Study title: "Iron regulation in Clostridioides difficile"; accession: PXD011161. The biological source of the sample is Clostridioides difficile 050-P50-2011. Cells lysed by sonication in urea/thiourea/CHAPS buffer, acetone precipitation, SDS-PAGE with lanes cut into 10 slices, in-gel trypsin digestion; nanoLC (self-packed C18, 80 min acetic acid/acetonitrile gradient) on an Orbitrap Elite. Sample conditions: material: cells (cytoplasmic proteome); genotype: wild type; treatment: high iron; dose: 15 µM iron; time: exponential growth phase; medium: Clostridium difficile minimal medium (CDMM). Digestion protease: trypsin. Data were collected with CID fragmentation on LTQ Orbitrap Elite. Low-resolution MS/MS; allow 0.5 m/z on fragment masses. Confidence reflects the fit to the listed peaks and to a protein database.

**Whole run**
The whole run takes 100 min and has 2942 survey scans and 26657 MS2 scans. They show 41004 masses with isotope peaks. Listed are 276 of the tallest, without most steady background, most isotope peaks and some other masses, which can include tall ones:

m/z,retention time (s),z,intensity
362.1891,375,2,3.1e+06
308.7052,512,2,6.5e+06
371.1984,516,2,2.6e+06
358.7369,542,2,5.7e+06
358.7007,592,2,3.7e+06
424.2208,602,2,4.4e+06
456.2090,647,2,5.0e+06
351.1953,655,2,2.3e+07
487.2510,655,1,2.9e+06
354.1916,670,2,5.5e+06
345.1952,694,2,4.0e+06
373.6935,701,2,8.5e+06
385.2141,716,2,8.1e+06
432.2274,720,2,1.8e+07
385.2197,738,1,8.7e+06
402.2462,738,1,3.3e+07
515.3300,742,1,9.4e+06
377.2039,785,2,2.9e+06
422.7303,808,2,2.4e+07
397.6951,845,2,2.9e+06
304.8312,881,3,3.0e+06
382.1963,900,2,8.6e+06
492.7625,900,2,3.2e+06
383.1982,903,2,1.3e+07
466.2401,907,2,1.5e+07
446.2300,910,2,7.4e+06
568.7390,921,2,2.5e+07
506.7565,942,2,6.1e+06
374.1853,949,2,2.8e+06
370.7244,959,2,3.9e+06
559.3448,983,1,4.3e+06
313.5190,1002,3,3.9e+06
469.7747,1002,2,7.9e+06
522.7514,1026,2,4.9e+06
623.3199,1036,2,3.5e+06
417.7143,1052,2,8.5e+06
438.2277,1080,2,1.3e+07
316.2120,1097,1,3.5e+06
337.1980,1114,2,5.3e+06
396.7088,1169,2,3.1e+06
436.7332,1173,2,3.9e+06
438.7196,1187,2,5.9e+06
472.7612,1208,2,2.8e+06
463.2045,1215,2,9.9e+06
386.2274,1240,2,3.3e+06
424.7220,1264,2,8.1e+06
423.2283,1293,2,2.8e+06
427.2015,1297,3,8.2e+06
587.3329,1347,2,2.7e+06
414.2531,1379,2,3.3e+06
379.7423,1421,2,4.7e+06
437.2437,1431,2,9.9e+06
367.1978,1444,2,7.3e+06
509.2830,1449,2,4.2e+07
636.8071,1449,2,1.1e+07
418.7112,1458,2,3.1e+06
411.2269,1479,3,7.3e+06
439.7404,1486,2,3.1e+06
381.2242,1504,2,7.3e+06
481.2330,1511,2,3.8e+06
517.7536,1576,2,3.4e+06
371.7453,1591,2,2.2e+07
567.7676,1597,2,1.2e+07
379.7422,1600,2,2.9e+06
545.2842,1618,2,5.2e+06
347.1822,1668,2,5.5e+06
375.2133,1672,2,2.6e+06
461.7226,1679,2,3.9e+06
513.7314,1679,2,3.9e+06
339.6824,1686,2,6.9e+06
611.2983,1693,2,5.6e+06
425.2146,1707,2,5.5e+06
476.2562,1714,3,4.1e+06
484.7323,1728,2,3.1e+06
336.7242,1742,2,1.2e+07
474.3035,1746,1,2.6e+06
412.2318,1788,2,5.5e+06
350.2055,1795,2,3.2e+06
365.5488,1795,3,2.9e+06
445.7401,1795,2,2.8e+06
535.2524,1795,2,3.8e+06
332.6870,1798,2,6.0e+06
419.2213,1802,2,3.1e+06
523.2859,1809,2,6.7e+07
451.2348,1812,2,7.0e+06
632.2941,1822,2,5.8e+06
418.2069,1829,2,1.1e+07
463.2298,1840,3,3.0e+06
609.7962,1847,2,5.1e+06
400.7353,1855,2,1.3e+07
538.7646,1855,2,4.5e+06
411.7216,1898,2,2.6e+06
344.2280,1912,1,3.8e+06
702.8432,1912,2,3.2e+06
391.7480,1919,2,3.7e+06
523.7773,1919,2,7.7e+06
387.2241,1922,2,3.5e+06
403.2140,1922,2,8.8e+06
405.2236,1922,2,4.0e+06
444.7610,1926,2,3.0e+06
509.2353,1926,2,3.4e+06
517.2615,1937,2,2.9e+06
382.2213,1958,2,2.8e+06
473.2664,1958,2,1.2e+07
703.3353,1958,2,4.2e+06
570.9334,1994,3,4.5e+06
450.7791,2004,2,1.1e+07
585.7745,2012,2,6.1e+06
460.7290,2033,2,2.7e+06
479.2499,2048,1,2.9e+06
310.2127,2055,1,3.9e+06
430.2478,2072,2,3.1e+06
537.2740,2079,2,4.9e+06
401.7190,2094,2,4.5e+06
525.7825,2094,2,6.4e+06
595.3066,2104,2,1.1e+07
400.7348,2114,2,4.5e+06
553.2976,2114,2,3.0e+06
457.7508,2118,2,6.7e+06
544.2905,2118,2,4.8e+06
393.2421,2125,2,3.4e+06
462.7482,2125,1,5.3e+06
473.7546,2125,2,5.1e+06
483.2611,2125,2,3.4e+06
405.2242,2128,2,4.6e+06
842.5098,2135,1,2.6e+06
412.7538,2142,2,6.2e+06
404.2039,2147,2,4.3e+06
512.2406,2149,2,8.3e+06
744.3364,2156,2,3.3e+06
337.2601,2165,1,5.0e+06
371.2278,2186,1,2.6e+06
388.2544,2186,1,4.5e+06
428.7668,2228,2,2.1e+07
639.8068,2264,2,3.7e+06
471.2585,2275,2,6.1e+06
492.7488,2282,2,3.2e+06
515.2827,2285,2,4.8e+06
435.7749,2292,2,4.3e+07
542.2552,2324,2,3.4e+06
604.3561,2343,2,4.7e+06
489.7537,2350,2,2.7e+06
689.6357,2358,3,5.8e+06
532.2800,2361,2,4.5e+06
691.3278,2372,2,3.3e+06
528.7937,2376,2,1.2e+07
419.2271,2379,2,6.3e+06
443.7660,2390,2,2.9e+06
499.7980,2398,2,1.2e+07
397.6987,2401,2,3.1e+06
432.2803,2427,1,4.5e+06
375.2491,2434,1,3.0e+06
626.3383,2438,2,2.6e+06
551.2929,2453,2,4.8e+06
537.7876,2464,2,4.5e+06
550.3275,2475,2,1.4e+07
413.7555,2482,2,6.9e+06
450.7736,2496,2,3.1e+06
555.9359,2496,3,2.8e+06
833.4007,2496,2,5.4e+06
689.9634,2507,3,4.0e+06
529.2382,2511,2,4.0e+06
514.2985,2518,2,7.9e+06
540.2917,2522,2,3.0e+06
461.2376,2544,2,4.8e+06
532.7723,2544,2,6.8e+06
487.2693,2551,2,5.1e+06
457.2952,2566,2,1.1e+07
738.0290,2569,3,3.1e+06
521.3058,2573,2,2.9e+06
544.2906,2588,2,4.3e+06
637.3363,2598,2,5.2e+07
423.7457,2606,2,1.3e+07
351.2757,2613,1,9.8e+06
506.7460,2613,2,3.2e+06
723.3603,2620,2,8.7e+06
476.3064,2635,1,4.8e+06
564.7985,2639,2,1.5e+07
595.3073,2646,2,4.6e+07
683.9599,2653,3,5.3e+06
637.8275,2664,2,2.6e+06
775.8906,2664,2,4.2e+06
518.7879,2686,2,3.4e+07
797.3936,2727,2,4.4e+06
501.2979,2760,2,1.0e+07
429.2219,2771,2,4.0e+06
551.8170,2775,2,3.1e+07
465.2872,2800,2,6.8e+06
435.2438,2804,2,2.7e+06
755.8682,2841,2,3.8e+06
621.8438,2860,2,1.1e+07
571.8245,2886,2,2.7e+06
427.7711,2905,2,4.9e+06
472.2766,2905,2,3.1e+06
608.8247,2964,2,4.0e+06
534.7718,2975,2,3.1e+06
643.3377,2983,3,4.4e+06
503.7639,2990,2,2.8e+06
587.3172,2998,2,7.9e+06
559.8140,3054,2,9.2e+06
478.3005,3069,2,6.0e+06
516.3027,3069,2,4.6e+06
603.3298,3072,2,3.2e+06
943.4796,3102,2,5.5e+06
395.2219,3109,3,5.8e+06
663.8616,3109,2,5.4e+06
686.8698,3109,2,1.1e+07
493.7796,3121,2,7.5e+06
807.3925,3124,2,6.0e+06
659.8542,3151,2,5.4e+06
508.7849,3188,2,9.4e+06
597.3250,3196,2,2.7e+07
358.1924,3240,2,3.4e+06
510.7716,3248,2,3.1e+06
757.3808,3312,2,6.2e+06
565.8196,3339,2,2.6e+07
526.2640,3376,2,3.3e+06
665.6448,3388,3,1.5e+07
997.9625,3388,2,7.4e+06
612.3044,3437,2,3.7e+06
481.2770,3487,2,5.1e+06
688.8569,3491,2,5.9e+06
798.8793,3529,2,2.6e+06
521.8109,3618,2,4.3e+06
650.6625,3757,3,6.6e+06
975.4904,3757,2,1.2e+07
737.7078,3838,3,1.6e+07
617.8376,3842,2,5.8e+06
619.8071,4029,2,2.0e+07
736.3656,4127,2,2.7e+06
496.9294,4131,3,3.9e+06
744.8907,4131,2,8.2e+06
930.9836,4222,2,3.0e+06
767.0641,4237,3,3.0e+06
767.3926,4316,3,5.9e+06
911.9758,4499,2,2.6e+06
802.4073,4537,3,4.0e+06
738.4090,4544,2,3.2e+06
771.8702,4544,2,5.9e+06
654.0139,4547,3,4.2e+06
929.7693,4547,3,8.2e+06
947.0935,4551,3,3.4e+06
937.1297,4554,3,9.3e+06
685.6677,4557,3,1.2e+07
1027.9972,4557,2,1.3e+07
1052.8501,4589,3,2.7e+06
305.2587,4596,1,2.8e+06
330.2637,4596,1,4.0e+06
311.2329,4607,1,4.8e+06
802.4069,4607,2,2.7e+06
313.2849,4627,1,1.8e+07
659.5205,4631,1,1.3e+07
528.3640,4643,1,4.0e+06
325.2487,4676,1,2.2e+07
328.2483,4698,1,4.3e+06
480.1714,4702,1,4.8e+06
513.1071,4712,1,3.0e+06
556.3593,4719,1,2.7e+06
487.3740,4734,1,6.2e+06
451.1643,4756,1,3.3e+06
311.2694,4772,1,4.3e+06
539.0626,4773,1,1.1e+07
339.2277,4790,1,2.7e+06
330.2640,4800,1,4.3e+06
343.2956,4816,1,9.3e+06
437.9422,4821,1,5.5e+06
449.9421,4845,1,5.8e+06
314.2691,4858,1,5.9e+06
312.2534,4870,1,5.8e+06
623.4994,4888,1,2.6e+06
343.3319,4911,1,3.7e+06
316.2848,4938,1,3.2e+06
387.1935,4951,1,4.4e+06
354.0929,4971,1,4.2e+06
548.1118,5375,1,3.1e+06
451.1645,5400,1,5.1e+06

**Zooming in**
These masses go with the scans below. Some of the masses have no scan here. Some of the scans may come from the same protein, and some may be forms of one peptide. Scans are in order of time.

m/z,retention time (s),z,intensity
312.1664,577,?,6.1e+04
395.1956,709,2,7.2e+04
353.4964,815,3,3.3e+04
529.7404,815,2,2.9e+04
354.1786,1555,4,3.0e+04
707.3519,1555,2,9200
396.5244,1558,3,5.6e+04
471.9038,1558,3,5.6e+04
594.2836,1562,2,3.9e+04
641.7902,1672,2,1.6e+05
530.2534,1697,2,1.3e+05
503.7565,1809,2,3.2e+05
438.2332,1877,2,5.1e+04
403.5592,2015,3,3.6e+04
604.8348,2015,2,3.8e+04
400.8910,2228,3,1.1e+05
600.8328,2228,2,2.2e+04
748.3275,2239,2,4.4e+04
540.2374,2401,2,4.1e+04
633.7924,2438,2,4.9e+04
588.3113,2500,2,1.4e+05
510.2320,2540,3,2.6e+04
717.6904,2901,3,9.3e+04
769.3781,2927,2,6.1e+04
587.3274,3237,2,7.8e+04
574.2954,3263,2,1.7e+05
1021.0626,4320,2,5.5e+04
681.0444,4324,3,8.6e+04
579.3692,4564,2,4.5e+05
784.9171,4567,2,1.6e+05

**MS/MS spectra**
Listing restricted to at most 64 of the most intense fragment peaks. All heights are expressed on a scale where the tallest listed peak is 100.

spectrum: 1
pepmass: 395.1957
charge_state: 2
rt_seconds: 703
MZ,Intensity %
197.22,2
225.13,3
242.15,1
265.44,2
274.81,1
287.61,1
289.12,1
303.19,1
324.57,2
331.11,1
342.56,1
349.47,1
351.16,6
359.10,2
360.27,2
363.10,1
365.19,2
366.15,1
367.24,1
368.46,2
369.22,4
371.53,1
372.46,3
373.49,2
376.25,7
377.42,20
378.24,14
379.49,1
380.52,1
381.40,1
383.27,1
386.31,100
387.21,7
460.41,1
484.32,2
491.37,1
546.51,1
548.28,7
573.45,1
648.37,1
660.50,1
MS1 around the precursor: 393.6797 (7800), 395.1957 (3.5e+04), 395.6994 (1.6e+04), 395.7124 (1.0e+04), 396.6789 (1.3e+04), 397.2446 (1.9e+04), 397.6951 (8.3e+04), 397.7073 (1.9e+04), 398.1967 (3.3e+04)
Assignment: QLGDSNR
Certainty: 98%
Protein: Chromosome partition protein Smc (smc, Q18BB2)
What each peak is: 225.13 (b2-NH3); 376.25 (y3); 386.31 (precursor-H2O++); 548.28 (y5)

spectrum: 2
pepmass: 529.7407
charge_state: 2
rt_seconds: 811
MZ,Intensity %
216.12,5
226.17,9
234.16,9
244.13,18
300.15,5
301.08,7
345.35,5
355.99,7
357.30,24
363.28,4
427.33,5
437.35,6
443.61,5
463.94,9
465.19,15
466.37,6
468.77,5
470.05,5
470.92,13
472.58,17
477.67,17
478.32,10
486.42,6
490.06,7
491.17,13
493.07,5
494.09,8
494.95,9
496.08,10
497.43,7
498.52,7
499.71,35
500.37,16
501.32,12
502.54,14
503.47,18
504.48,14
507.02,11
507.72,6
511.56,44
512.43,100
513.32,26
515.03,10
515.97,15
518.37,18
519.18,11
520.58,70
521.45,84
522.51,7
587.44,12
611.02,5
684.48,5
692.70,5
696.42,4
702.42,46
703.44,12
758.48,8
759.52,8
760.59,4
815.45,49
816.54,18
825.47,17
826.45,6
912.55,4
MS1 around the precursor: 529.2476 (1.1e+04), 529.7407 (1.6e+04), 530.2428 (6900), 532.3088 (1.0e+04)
Assignment: NEIDSHESK
Certainty: 99%
Protein: Chromosome partition protein Smc (smc, Q18BB2)
What each peak is: 226.17 (b2-H2O); 234.16 (y2); 244.13 (b2); 345.35 (y3-H2O); 357.30 (b3); 363.28 (y3); 500.37 (y4); 520.58 (precursor-H2O++); 587.44 (y5); 684.48 (y6-H2O); 696.42 (b6); 702.42 (y6); 703.44 (y6 13C); 815.45 (y7); 816.54 (y7 13C); 825.47 (b7); 826.45 (b7 13C); 912.55 (b8)

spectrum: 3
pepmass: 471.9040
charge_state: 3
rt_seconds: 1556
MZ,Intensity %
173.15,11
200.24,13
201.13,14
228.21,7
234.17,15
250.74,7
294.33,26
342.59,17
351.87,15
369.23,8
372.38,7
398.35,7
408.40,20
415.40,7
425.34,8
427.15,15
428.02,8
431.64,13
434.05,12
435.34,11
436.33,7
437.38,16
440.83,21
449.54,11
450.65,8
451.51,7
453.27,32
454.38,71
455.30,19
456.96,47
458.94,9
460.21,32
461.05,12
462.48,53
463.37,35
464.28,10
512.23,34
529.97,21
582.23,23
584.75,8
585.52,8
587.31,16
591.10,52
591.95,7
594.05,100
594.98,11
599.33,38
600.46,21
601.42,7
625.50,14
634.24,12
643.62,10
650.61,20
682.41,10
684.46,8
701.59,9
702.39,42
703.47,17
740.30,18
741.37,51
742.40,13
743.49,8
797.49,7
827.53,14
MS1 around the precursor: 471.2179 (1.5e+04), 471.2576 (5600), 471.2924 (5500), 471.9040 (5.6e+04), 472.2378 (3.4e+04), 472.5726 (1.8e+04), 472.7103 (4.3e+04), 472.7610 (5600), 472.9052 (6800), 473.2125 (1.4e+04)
Against scan 2, the neutral mass is about 355.22 Da heavier. Shared peaks include that scan's y2, y5 and y6. Moved by the same mass: that scan's b2 to 599.33 (b5 here).
Assignment: NIKNEIDSHESK
Certainty: 99%
Protein: Chromosome partition protein Smc (smc, Q18BB2)
What each peak is: 200.24 (a2); 228.21 (b2); 234.17 (y2); 250.74 (y4++); 294.33 (y5++); 351.87 (y6++); 408.40 (y7++); 453.27 (b4-NH3); 529.97 (y9++); 587.31 (y5); 591.10 (b10++); 594.05 (y10++); 599.33 (b5); 625.50 (b11-H2O++); 634.24 (b11++); 650.61 (y11++); 702.39 (y6); 703.47 (y6 13C); 797.49 (y7-H2O); 827.53 (b7)

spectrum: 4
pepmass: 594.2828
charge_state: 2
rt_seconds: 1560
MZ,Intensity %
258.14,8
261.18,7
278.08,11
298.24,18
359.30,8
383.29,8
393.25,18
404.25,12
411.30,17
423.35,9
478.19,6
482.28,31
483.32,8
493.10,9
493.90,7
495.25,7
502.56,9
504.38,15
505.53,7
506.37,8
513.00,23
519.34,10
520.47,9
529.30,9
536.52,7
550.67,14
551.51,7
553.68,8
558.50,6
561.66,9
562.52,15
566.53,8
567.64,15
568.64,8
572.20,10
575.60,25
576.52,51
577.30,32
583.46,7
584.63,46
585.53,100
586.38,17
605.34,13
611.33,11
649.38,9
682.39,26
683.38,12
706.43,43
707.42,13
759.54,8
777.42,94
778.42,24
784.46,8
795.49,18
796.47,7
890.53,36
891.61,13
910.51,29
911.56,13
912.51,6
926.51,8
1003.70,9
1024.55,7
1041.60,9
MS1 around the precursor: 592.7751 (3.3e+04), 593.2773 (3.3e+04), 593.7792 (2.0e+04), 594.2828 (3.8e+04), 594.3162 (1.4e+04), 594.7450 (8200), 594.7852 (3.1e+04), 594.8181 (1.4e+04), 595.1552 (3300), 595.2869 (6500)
Assignment: YNDLYDKEK
Certainty: 99%
Protein: Chromosome partition protein Smc (smc, Q18BB2)
What each peak is: 258.14 (y2-H2O); 261.18 (b2-NH3); 278.08 (b2); 393.25 (b3); 404.25 (y3); 478.19 (a4); 506.37 (b4); 519.34 (y4); 585.53 (precursor-H2O++); 682.39 (y5); 683.38 (y5 13C); 784.46 (b6); 795.49 (y6); 796.47 (y6 13C); 910.51 (y7); 911.56 (y7 13C); 1041.60 (b8)

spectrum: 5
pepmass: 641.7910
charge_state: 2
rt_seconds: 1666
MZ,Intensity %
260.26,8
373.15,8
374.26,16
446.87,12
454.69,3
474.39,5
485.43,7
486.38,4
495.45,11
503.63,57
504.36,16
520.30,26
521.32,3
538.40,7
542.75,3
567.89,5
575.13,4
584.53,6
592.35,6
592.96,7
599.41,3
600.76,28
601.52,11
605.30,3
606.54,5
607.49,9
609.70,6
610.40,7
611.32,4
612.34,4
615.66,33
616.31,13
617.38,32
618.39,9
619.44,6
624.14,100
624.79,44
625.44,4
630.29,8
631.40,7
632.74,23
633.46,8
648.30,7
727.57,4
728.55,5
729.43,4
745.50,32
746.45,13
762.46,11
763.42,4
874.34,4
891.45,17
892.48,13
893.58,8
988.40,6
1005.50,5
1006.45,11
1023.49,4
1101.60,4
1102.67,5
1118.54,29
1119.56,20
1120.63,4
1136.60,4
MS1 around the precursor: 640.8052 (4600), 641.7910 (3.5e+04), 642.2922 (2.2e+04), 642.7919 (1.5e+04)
Assignment: EFNM(ox)QNENLK
Certainty: 99%
Protein: Chromosome partition protein Smc (smc, Q18BB2)
What each peak is: 260.26 (y2); 373.15 (b3-H2O or y6++); 374.26 (y3); 446.87 (y7++); 503.63 (y8++); 520.30 (b4-H2O); 599.41 (y5-H2O); 617.38 (y5); 618.39 (y5 13C); 632.74 (precursor-H2O++); 648.30 (b5-H2O); 745.50 (y6); 746.45 (y6 13C); 891.45 (b7-H2O); 892.48 (y7); 893.58 (y7 13C); 988.40 (y8-H2O); 1005.50 (b8-H2O); 1006.45 (y8 or b8-NH3); 1023.49 (b8); 1118.54 (b9-H2O); 1119.56 (b9-H2O 13C)

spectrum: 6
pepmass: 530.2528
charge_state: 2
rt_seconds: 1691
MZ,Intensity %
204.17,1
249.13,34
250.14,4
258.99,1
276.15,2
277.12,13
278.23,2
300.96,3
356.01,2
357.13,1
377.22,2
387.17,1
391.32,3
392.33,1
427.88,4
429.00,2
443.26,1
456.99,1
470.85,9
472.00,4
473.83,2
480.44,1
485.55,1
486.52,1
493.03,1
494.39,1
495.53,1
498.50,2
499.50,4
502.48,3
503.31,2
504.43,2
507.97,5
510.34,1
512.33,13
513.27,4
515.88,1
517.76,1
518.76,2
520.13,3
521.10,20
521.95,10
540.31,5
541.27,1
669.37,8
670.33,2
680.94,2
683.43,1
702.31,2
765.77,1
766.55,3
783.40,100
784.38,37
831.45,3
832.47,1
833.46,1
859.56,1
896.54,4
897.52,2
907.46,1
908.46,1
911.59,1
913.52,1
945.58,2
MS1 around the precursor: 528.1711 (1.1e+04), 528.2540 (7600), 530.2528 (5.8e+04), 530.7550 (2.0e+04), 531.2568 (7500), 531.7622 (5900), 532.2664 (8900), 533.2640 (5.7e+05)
Assignment: YINEYTEK
Certainty: 99%
Protein: Chromosome partition protein Smc (smc, Q18BB2)
What each peak is: 249.13 (a2); 277.12 (b2); 377.22 (y3); 391.32 (b3); 521.10 (precursor-H2O++); 540.31 (y4); 541.27 (y4 13C); 669.37 (y5); 670.33 (y5 13C); 783.40 (y6)

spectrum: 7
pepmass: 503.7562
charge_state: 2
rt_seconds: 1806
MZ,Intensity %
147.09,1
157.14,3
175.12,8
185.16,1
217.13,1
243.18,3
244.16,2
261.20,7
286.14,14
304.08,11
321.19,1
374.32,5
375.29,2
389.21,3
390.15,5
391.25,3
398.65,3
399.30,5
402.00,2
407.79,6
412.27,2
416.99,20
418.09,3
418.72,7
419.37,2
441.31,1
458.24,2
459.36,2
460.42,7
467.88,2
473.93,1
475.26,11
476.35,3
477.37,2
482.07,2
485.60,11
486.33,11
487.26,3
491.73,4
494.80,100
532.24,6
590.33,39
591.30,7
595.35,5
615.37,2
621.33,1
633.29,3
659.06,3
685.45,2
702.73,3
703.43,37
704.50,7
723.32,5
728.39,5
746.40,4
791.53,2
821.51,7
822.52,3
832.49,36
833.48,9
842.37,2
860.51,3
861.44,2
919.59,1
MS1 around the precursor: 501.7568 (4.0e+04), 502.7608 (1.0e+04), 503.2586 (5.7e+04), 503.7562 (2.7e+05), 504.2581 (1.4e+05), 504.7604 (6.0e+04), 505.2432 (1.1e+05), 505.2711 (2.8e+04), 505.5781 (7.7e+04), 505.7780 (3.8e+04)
Assignment: SSELDTINK
Certainty: 99%
Protein: Chromosome partition protein Smc (smc, Q18BB2)
What each peak is: 157.14 (b2-H2O); 175.12 (b2); 243.18 (y2-H2O); 261.20 (y2); 286.14 (b3-H2O); 304.08 (b3); 374.32 (y3); 389.21 (a4); 399.30 (b4-H2O); 416.99 (y7++); 460.42 (y8++); 475.26 (y4); 476.35 (y4 13C); 494.80 (precursor-H2O++); 532.24 (b5); 590.33 (y5); 591.30 (y5 13C); 633.29 (b6); 703.43 (y6); 704.50 (y6 13C); 728.39 (b7-H2O); 746.40 (b7); 832.49 (y7); 833.48 (y7 13C); 842.37 (b8-H2O); 860.51 (b8); 861.44 (b8 13C)

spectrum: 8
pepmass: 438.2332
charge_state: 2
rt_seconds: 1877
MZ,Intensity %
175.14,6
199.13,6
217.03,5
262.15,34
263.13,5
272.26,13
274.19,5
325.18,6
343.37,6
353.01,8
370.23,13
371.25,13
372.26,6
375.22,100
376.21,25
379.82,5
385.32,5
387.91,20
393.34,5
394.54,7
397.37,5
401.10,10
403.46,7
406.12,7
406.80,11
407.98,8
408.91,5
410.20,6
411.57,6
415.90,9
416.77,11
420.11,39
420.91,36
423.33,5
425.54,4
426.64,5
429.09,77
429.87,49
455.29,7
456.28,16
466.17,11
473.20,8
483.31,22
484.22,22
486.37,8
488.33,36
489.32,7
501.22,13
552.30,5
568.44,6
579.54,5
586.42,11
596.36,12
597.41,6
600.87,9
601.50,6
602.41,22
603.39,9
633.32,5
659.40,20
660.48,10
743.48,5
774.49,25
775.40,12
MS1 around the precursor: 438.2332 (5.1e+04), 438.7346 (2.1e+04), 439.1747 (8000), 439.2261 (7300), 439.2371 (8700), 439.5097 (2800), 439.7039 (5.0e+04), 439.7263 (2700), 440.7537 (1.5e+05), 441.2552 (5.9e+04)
Assignment: TN(deam)GNILSR
Certainty: 99%
Protein: Chromosome partition protein Smc (smc, Q18BB2)
What each peak is: 175.14 (y1); 199.13 (b2-H2O); 217.03 (b2); 262.15 (y2); 274.19 (b3); 370.23 (b4-H2O); 375.22 (y3); 376.21 (y3 13C); 387.91 (y7++); 429.09 (precursor-H2O++); 473.20 (a5); 483.31 (b5-H2O); 484.22 (b5-NH3); 488.33 (y4); 489.32 (y4 13C); 501.22 (b5); 596.36 (b6-H2O); 602.41 (y5); 603.39 (y5 13C); 659.40 (y6); 660.48 (y6 13C); 774.49 (y7); 775.40 (y7 13C)

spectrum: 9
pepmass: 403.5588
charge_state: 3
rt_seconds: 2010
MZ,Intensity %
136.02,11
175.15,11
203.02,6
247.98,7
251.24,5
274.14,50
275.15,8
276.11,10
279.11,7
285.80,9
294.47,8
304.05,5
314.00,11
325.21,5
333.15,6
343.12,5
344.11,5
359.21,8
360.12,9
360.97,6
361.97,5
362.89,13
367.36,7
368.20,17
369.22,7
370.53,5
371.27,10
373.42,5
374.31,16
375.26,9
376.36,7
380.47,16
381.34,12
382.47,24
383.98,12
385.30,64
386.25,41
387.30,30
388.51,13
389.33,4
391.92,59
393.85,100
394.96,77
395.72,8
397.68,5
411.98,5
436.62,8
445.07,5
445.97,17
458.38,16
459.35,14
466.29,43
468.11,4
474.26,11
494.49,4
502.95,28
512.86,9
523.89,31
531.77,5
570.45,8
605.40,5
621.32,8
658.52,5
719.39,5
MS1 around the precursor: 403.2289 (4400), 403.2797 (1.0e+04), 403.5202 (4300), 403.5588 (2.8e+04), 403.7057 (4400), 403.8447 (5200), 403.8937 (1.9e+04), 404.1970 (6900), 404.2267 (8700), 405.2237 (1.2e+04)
Assignment: KTEVYNSIVR
Certainty: 99%
Protein: Chromosome partition protein Smc (smc, Q18BB2)
What each peak is: 136.02 (Imm-Y); 175.15 (y1); 274.14 (y2); 359.21 (b3); 368.20 (b6++); 458.38 (b4); 474.26 (y4); 621.32 (b5)

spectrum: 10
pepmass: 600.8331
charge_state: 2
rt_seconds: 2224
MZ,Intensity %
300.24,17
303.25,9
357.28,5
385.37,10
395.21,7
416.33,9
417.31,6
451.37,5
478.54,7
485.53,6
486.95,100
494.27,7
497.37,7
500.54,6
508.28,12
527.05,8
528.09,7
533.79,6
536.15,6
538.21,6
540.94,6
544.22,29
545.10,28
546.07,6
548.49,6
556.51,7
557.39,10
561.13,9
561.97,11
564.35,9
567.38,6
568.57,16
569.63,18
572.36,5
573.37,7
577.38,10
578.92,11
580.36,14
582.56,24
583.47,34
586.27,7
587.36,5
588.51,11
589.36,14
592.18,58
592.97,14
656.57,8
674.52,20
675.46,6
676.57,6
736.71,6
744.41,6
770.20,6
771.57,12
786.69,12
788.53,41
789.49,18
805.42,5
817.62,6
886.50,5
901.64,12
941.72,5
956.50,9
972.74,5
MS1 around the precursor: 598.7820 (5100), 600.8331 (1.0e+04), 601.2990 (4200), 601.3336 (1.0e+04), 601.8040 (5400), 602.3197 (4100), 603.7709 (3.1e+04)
Assignment: IDALNEEIKR
Certainty: 99%
Protein: Chromosome partition protein Smc (smc, Q18BB2)
What each peak is: 300.24 (b3); 303.25 (y2); 385.37 (a4); 395.21 (b4-H2O); 416.33 (y3); 451.37 (y7++); 486.95 (y8++); 592.18 (precursor-H2O++); 674.52 (y5); 675.46 (y5 13C); 788.53 (y6); 789.49 (y6 13C); 901.64 (y7); 972.74 (y8)

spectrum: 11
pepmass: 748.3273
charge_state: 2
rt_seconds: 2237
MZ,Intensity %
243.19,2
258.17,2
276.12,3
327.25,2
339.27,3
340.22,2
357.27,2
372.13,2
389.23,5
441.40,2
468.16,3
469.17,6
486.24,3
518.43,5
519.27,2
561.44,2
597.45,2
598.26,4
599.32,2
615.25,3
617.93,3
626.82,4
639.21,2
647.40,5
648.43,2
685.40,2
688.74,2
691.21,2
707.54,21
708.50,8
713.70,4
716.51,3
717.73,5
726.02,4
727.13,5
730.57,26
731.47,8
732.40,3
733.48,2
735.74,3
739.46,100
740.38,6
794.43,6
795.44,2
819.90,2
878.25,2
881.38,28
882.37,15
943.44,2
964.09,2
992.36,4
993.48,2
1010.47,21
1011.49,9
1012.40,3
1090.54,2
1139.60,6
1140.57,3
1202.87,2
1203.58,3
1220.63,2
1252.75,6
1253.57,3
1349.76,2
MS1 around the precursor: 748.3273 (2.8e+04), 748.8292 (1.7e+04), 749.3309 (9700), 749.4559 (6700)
Assignment: QDLEESM(ox)EEIEK
Certainty: 99%
Protein: Chromosome partition protein Smc (smc, Q18BB2)
What each peak is: 258.17 (y2-H2O); 276.12 (y2); 339.27 (b3-H2O); 357.27 (b3); 389.23 (y3); 468.16 (b4-H2O); 469.17 (b4-NH3); 486.24 (b4); 518.43 (y4); 597.45 (b5-H2O); 598.26 (b5-NH3); 615.25 (b5); 626.82 (y10++); 647.40 (y5); 648.43 (y5 13C); 739.46 (precursor-H2O++); 794.43 (y6); 795.44 (y6 13C); 881.38 (y7); 882.37 (y7 13C); 992.36 (y8-H2O); 1010.47 (y8); 1011.49 (y8 13C); 1090.54 (b9-NH3); 1139.60 (y9); 1140.57 (y9 13C); 1203.58 (b10-NH3); 1220.63 (b10); 1252.75 (y10); 1253.57 (y10 13C)

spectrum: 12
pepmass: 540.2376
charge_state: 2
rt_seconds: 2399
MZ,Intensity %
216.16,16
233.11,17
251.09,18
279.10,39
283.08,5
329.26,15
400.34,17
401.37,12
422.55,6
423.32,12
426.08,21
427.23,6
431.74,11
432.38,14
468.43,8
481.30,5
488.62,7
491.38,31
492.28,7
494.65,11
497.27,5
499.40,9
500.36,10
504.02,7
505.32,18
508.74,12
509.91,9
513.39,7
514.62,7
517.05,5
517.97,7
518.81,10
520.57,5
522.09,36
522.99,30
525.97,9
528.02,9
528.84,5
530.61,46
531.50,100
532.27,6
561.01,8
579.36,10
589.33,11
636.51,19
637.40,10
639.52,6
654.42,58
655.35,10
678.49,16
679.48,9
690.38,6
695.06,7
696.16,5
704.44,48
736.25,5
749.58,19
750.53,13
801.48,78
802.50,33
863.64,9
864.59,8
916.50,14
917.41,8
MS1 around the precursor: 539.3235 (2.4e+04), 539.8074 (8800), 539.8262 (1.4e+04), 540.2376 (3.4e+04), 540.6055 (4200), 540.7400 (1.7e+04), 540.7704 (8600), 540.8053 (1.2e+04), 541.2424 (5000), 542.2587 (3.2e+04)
Assignment: YDFYSEQK
Certainty: 55%
Close rivals: another sequence or form (45%)
Protein: Chromosome partition protein Smc (smc, Q18BB2), if the peptide is right
What each peak is: 279.10 (b2); 491.38 (y4); 492.28 (y4 13C); 531.50 (precursor-H2O++); 589.33 (b4); 654.42 (y5); 655.35 (y5 13C); 801.48 (y6); 802.50 (y6 13C); 916.50 (y7); 917.41 (y7 13C)

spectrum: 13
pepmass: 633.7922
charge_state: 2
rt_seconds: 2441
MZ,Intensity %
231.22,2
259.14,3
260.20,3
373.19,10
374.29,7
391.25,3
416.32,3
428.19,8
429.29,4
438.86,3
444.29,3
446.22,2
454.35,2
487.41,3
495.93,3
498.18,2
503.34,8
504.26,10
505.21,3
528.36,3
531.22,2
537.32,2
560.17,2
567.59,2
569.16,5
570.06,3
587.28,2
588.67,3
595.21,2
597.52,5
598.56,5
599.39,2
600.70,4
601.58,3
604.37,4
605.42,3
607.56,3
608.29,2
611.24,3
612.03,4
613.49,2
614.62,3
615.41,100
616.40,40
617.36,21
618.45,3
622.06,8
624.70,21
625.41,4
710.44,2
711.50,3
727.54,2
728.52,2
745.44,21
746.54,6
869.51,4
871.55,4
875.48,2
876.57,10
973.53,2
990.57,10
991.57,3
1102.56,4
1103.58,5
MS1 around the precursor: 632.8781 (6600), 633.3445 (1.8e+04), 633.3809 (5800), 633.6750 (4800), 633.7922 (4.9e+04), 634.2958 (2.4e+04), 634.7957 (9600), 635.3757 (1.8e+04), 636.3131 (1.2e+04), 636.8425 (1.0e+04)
Against scan 5, this peptide measures about 16.00 Da lighter. Shared peaks include scan 5's y5 and y6. Shifted by that mass, divided by the ion's charge: scan 5's y7 to 876.57, y7++ to 438.86, y8++ to 495.93.
Assignment: EFNMQNENLK
Certainty: 99%
Protein: Chromosome partition protein Smc (smc, Q18BB2)
What each peak is: 259.14 (b2-H2O); 373.19 (b3-H2O); 391.25 (b3); 438.86 (y7++); 495.93 (y8++); 503.34 (y4); 504.26 (b4-H2O); 617.36 (y5); 618.45 (y5 13C); 624.70 (precursor-H2O++); 745.44 (y6); 746.54 (y6 13C); 875.48 (b7-H2O); 876.57 (y7); 973.53 (y8-NH3); 990.57 (y8); 991.57 (y8 13C); 1102.56 (b9-H2O); 1103.58 (b9-NH3)

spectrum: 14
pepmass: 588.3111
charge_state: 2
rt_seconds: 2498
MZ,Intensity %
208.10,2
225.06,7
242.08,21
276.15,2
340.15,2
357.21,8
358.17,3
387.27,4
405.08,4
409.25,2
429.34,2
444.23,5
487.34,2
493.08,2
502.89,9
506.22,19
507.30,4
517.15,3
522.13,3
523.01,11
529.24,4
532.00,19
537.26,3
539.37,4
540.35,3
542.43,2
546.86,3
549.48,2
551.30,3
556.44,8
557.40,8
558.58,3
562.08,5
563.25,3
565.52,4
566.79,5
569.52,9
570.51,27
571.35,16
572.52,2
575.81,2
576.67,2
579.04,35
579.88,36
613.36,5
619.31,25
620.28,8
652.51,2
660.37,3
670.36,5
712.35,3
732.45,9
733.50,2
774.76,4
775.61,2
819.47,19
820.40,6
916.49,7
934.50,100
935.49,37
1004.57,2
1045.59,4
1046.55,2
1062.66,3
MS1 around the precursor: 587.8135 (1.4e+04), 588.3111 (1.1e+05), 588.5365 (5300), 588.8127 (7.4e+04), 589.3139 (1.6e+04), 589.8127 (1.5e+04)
Assignment: LQDSILTEEK
Certainty: 99%
Protein: Chromosome partition protein Smc (smc, Q18BB2)
What each peak is: 225.06 (b2-NH3); 242.08 (b2); 276.15 (y2); 340.15 (b3-NH3); 357.21 (b3); 358.17 (b3 13C); 387.27 (y3-H2O); 444.23 (b4); 506.22 (y4); 507.30 (y4 13C); 523.01 (y9-H2O++); 532.00 (y9++); 539.37 (b5-H2O); 557.40 (b5); 558.58 (b5 13C); 579.04 (precursor-H2O++); 619.31 (y5); 620.28 (y5 13C); 670.36 (b6); 732.45 (y6); 733.50 (y6 13C); 819.47 (y7); 820.40 (y7 13C); 916.49 (y8-H2O); 934.50 (y8); 935.49 (y8 13C); 1045.59 (y9-NH3); 1046.55 (y9-NH3 13C); 1062.66 (y9)

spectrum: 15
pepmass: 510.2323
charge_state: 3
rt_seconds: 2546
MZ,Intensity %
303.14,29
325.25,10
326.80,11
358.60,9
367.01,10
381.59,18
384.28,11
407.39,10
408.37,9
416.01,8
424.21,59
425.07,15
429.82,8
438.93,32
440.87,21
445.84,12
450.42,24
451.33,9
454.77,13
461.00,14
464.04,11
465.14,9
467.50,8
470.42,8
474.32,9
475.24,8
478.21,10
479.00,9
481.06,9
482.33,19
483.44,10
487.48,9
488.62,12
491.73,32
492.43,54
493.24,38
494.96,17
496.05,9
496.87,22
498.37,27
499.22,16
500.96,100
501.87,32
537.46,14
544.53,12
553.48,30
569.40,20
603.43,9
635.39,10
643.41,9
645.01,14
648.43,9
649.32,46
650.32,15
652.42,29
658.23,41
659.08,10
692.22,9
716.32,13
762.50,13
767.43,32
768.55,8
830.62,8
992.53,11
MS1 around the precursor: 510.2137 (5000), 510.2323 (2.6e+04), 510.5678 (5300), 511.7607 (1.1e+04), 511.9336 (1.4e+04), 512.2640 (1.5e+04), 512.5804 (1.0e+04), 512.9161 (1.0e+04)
Assignment: KDM(ox)EELDDLYNK
Certainty: 99%
Protein: Chromosome partition protein Smc (smc, Q18BB2)
What each peak is: 325.25 (b5++); 384.28 (y6++); 424.21 (y3); 425.07 (y3 13C); 440.87 (y7++); 537.46 (y4); 553.48 (b9++); 643.41 (y10++); 649.32 (b5); 650.32 (b5 13C); 652.42 (y5); 762.50 (b6); 767.43 (y6); 768.55 (y6 13C); 992.53 (b8)

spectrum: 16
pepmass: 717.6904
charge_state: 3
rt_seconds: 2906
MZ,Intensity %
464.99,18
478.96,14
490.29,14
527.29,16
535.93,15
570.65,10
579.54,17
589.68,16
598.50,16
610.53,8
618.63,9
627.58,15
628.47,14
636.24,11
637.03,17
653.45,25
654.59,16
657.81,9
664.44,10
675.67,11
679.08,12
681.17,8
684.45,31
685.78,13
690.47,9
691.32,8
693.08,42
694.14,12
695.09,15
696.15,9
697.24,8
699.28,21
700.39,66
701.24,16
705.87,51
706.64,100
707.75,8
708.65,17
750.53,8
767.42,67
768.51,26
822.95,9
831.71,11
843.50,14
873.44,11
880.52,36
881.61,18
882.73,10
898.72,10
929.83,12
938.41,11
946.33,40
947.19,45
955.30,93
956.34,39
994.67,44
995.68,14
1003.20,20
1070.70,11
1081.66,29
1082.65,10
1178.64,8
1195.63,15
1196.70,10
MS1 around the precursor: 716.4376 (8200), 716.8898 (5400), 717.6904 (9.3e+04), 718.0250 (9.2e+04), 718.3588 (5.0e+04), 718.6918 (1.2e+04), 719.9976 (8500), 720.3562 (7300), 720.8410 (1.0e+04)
Assignment: LENEKNDLNSNLNYTLEK
Certainty: 99%
Protein: Chromosome partition protein Smc (smc, Q18BB2)
What each peak is: 478.96 (b8++); 490.29 (y4); 535.93 (b9++); 579.54 (b10++); 598.50 (y10++); 653.45 (y5); 693.08 (b12++); 700.39 (a6); 767.42 (y6); 768.51 (y6 13C); 831.71 (b14++); 843.50 (b7); 880.52 (y7); 881.61 (y7 13C); 955.30 (y16++); 994.67 (y8); 995.68 (y8 13C); 1003.20 (b17++); 1081.66 (y9); 1082.65 (y9 13C); 1195.63 (y10); 1196.70 (y10 13C)

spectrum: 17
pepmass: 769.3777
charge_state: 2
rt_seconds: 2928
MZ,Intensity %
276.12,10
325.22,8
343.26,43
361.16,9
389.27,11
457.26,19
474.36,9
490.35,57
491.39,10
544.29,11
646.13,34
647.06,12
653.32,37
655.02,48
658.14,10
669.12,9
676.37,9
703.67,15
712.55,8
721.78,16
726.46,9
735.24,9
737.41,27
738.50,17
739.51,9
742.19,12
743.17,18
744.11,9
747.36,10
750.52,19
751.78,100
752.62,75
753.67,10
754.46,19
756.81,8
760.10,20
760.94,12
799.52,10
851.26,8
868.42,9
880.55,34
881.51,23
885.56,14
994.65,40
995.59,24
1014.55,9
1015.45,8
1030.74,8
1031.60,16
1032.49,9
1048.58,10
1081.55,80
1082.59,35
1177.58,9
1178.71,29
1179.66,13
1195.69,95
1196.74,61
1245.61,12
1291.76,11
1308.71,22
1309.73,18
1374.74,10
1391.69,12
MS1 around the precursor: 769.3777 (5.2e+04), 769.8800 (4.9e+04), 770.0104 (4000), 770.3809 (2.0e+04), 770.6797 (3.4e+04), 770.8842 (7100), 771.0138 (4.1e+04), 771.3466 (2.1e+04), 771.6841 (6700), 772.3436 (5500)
Relative to scan 16, the neutral mass is about 613.31 Da lighter. Recurring here: that scan's y4, y5, y7, y8, y9 and y10.
Assignment: NDLNSNLNYTLEK
Certainty: 99%
Protein: Chromosome partition protein Smc (smc, Q18BB2)
What each peak is: 276.12 (y2); 325.22 (b3-H2O); 343.26 (b3); 389.27 (y3); 457.26 (b4); 490.35 (y4); 491.39 (y4 13C); 544.29 (b5); 653.32 (y5); 655.02 (y11++); 712.55 (y12++); 754.46 (b7-NH3); 868.42 (b8-NH3); 880.55 (y7); 881.51 (y7 13C); 885.56 (b8); 994.65 (y8); 995.59 (y8 13C); 1048.58 (b9); 1081.55 (y9); 1082.59 (y9 13C); 1195.69 (y10); 1196.74 (y10 13C); 1245.61 (b11-NH3); 1291.76 (y11-NH3); 1308.71 (y11); 1309.73 (y11 13C); 1374.74 (b12-NH3); 1391.69 (b12)

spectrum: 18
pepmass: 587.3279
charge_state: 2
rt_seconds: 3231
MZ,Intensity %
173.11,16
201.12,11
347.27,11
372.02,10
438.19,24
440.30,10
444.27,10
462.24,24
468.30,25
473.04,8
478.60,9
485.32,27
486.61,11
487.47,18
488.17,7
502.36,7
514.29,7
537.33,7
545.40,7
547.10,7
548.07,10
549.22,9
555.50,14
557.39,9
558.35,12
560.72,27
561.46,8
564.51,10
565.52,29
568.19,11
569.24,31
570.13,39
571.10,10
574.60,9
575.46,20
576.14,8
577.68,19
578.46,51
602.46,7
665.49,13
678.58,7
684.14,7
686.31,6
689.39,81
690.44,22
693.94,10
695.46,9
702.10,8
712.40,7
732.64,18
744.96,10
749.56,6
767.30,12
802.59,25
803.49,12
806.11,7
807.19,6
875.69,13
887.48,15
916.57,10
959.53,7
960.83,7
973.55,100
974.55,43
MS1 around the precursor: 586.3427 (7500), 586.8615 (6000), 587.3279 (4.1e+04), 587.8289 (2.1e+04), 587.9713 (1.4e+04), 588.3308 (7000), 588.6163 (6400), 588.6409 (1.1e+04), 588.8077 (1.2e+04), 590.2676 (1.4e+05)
Assignment: SLGNINIDSIK
Certainty: 99%
Protein: Chromosome partition protein Smc (smc, Q18BB2)
What each peak is: 173.11 (a2); 201.12 (b2); 347.27 (y3); 444.27 (y4-H2O); 462.24 (y4); 468.30 (b5-NH3); 485.32 (b5); 487.47 (y9++); 557.39 (y5-H2O); 558.35 (y5-NH3); 575.46 (y5); 578.46 (precursor-H2O++); 689.39 (y6); 690.44 (y6 13C); 695.46 (b7-NH3); 712.40 (b7); 802.59 (y7); 803.49 (y7 13C); 916.57 (y8); 973.55 (y9); 974.55 (y9 13C)

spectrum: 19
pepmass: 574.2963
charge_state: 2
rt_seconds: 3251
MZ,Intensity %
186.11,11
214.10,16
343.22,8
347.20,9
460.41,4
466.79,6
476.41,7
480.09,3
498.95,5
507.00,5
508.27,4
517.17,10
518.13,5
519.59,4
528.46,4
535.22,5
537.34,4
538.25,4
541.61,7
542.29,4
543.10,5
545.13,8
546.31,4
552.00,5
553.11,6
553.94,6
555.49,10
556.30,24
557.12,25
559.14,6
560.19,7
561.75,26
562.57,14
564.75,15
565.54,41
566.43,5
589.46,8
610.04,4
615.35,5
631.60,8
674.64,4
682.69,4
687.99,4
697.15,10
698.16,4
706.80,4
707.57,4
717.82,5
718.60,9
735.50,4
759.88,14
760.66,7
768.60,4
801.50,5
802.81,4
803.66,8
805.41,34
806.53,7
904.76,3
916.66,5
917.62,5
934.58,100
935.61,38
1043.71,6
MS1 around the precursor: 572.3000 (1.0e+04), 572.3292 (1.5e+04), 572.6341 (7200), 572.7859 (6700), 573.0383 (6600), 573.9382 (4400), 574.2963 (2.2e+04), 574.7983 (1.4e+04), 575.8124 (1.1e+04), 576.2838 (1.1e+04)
Assignment: NVESEIESLK
Certainty: 99%
Protein: Chromosome partition protein Smc (smc, Q18BB2)
What each peak is: 186.11 (a2); 214.10 (b2); 343.22 (b3); 347.20 (y3); 476.41 (y4); 517.17 (y9++); 542.29 (b5-NH3); 565.54 (precursor-H2O++); 589.46 (y5); 718.60 (y6); 801.50 (b7); 805.41 (y7); 806.53 (y7 13C); 916.66 (y8-H2O); 934.58 (y8); 935.61 (y8 13C)

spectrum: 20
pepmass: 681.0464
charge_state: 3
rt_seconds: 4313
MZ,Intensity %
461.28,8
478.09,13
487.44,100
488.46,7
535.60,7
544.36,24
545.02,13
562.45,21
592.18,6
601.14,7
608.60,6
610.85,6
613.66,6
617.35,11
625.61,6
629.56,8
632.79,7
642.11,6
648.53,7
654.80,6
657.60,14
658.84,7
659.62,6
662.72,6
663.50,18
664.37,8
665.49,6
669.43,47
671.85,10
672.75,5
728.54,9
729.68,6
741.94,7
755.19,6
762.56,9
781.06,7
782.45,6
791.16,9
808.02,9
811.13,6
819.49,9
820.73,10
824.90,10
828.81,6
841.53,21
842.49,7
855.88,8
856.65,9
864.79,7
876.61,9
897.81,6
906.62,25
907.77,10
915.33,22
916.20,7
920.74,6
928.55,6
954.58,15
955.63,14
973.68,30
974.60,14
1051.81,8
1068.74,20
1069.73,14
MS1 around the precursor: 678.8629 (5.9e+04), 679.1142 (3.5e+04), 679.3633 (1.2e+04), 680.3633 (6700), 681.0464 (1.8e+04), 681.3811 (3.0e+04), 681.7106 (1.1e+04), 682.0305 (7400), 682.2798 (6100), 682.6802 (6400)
Assignment: IVTLDGEILNPGGSLTGGSLK
Certainty: 99%
Protein: Chromosome partition protein Smc (smc, Q18BB2)
What each peak is: 461.28 (y5); 487.44 (y11++); 544.36 (y12++ or y6-H2O); 562.45 (y6); 601.14 (y13++); 657.60 (y14++ or y7-H2O); 728.54 (b7); 762.56 (y8); 791.16 (b16++); 808.02 (y17++); 819.49 (y9 or b17++); 841.53 (b8); 842.49 (b8 13C); 864.79 (y18++); 876.61 (y10); 915.33 (y19++); 954.58 (b9); 973.68 (y11); 974.60 (y11 13C); 1068.74 (b10); 1069.73 (b10 13C)

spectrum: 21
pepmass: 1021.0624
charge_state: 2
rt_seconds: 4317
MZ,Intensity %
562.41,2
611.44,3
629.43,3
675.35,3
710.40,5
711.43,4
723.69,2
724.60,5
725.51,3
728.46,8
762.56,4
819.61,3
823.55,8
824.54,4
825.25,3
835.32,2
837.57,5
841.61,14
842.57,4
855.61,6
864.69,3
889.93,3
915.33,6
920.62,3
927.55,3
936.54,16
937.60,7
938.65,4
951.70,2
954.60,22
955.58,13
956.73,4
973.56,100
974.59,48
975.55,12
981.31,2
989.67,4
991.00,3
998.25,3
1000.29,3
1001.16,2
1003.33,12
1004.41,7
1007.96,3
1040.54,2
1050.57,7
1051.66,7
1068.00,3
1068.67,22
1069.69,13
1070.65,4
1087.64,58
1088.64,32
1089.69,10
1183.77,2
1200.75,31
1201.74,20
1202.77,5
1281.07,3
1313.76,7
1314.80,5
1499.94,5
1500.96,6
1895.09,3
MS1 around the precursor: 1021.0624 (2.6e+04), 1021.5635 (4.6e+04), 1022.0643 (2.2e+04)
The same neutral mass as scan 20, at another charge and at about the same time. Shared peaks include that scan's b7, b8, b9, b10, y6, y8, y11 and y18++.
Assignment: IVTLDGEILNPGGSLTGGSLK
Certainty: 99%
Protein: Chromosome partition protein Smc (smc, Q18BB2)
What each peak is: 562.41 (y6); 675.35 (y7); 710.40 (b7-H2O); 728.46 (b7); 762.56 (y8); 819.61 (y9); 823.55 (b8-H2O); 841.61 (b8); 842.57 (b8 13C); 864.69 (y18++); 936.54 (b9-H2O); 954.60 (b9); 973.56 (y11); 974.59 (y11 13C); 1050.57 (b10-H2O); 1051.66 (b10-NH3); 1068.67 (b10); 1069.69 (b10 13C); 1087.64 (y12); 1088.64 (y12 13C); 1183.77 (y13-NH3); 1200.75 (y13); 1201.74 (y13 13C); 1313.76 (y14); 1314.80 (y14 13C); 1499.94 (y16); 1895.09 (b20)

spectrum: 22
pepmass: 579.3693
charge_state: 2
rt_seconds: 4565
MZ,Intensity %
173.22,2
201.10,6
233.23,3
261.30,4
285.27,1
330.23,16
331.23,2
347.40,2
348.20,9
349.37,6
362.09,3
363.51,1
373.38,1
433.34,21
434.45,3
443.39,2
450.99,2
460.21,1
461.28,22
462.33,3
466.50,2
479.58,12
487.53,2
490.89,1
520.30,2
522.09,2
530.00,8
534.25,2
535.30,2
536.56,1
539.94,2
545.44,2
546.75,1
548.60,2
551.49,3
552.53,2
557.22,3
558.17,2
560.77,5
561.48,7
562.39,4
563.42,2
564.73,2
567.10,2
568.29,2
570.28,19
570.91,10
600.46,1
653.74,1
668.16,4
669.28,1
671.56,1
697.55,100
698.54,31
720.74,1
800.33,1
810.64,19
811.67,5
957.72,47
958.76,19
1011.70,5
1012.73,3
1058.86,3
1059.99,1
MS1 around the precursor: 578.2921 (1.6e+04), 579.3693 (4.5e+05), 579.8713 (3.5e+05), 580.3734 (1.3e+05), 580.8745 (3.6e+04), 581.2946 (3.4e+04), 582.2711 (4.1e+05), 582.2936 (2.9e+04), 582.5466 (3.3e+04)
Assignment: VTFLPLNIIK
Certainty: 99%
Protein: Chromosome partition protein Smc (smc, Q18BB2)
What each peak is: 201.10 (b2); 330.23 (b3-H2O); 348.20 (b3); 373.38 (y3); 433.34 (a4); 461.28 (b4); 462.33 (b4 13C); 479.58 (y8++); 487.53 (y4); 530.00 (y9++); 570.28 (precursor-H2O++); 697.55 (y6); 698.54 (y6 13C); 810.64 (y7); 811.67 (y7 13C); 957.72 (y8); 958.76 (y8 13C); 1011.70 (b9); 1012.73 (b9 13C); 1058.86 (y9); 1059.99 (y9 13C)

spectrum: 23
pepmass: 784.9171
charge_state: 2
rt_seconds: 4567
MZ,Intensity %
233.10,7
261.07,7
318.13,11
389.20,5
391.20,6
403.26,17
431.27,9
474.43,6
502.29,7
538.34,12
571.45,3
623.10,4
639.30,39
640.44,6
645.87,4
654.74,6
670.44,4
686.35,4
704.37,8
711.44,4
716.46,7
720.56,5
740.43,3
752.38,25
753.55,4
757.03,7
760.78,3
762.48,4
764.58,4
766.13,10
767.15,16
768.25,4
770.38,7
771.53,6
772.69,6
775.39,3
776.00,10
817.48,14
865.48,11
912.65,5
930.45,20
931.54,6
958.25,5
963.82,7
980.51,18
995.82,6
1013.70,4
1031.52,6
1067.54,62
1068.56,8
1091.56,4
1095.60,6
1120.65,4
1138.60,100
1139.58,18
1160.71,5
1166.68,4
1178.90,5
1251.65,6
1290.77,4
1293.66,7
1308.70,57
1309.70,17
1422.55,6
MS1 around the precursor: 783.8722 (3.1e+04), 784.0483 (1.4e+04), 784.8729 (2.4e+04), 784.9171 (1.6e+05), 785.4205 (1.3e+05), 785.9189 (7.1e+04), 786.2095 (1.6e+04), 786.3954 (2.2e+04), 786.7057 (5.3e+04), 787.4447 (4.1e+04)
Assignment: FIGIASDLITFDEK
Certainty: 99%
Protein: Chromosome partition protein Smc (smc, Q18BB2)
What each peak is: 233.10 (a2); 261.07 (b2); 318.13 (b3); 391.20 (y3); 403.26 (a4); 431.27 (b4); 474.43 (a5); 502.29 (b5); 538.34 (y4); 571.45 (b6-H2O); 639.30 (y5); 640.44 (y5 13C); 686.35 (b7-H2O); 704.37 (b7); 711.44 (y13++); 752.38 (y6); 753.55 (y6 13C); 776.00 (precursor-H2O++); 817.48 (b8); 865.48 (y7); 912.65 (b9-H2O); 930.45 (b9); 931.54 (b9 13C); 980.51 (y8); 1013.70 (b10-H2O); 1031.52 (b10); 1067.54 (y9); 1068.56 (y9 13C); 1120.65 (y10-H2O); 1138.60 (y10); 1139.58 (y10 13C); 1160.71 (b11-H2O); 1251.65 (y11); 1290.77 (y12-H2O); 1293.66 (b12); 1308.70 (y12); 1309.70 (y12 13C)

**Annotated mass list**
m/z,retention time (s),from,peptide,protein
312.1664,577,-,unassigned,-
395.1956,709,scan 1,QLGDSNR,smc
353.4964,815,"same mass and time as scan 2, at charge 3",NEIDSHESK,smc
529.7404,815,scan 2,NEIDSHESK,smc
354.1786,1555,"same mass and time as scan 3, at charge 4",NIKNEIDSHESK,smc
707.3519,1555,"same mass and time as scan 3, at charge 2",NIKNEIDSHESK,smc
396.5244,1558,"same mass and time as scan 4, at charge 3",YNDLYDKEK,smc
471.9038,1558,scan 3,NIKNEIDSHESK,smc
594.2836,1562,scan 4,YNDLYDKEK,smc
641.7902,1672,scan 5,EFNM(ox)QNENLK,smc
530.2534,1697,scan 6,YINEYTEK,smc
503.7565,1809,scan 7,SSELDTINK,smc
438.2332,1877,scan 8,TN(deam)GNILSR,smc
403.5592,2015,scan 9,KTEVYNSIVR,smc
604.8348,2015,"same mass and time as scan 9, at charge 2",KTEVYNSIVR,smc
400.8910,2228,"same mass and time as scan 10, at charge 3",IDALNEEIKR,smc
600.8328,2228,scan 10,IDALNEEIKR,smc
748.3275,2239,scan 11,QDLEESM(ox)EEIEK,smc
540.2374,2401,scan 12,YDFYSEQK (uncertain),"smc, if the peptide is right"
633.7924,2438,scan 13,EFNMQNENLK,smc
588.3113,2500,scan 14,LQDSILTEEK,smc
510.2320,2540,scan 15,KDM(ox)EELDDLYNK,smc
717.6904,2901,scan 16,LENEKNDLNSNLNYTLEK,smc
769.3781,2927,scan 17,NDLNSNLNYTLEK,smc
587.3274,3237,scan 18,SLGNINIDSIK,smc
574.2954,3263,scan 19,NVESEIESLK,smc
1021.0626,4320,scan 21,IVTLDGEILNPGGSLTGGSLK,smc
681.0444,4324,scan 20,IVTLDGEILNPGGSLTGGSLK,smc
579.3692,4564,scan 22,VTFLPLNIIK,smc
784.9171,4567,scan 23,FIGIASDLITFDEK,smc

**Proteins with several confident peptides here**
- Scans 1, 2, 3, 4, 5, 6, 7, 8, 9, 10, 11, 13, 14, 15, 16, 17, 18, 19, 20, 21, 22 and 23: 20 peptides of Chromosome partition protein Smc (smc, Q18BB2). These scans cover residues 434-452, 574-583, 598-611, 645-673, 676-683, 707-718, 735-744, 750-767, 773-784, 789-807, 820-829, 862-871, 879-885, 978-988 and 1005-1016 of its 1184 residues. Scan 12 may belong here too.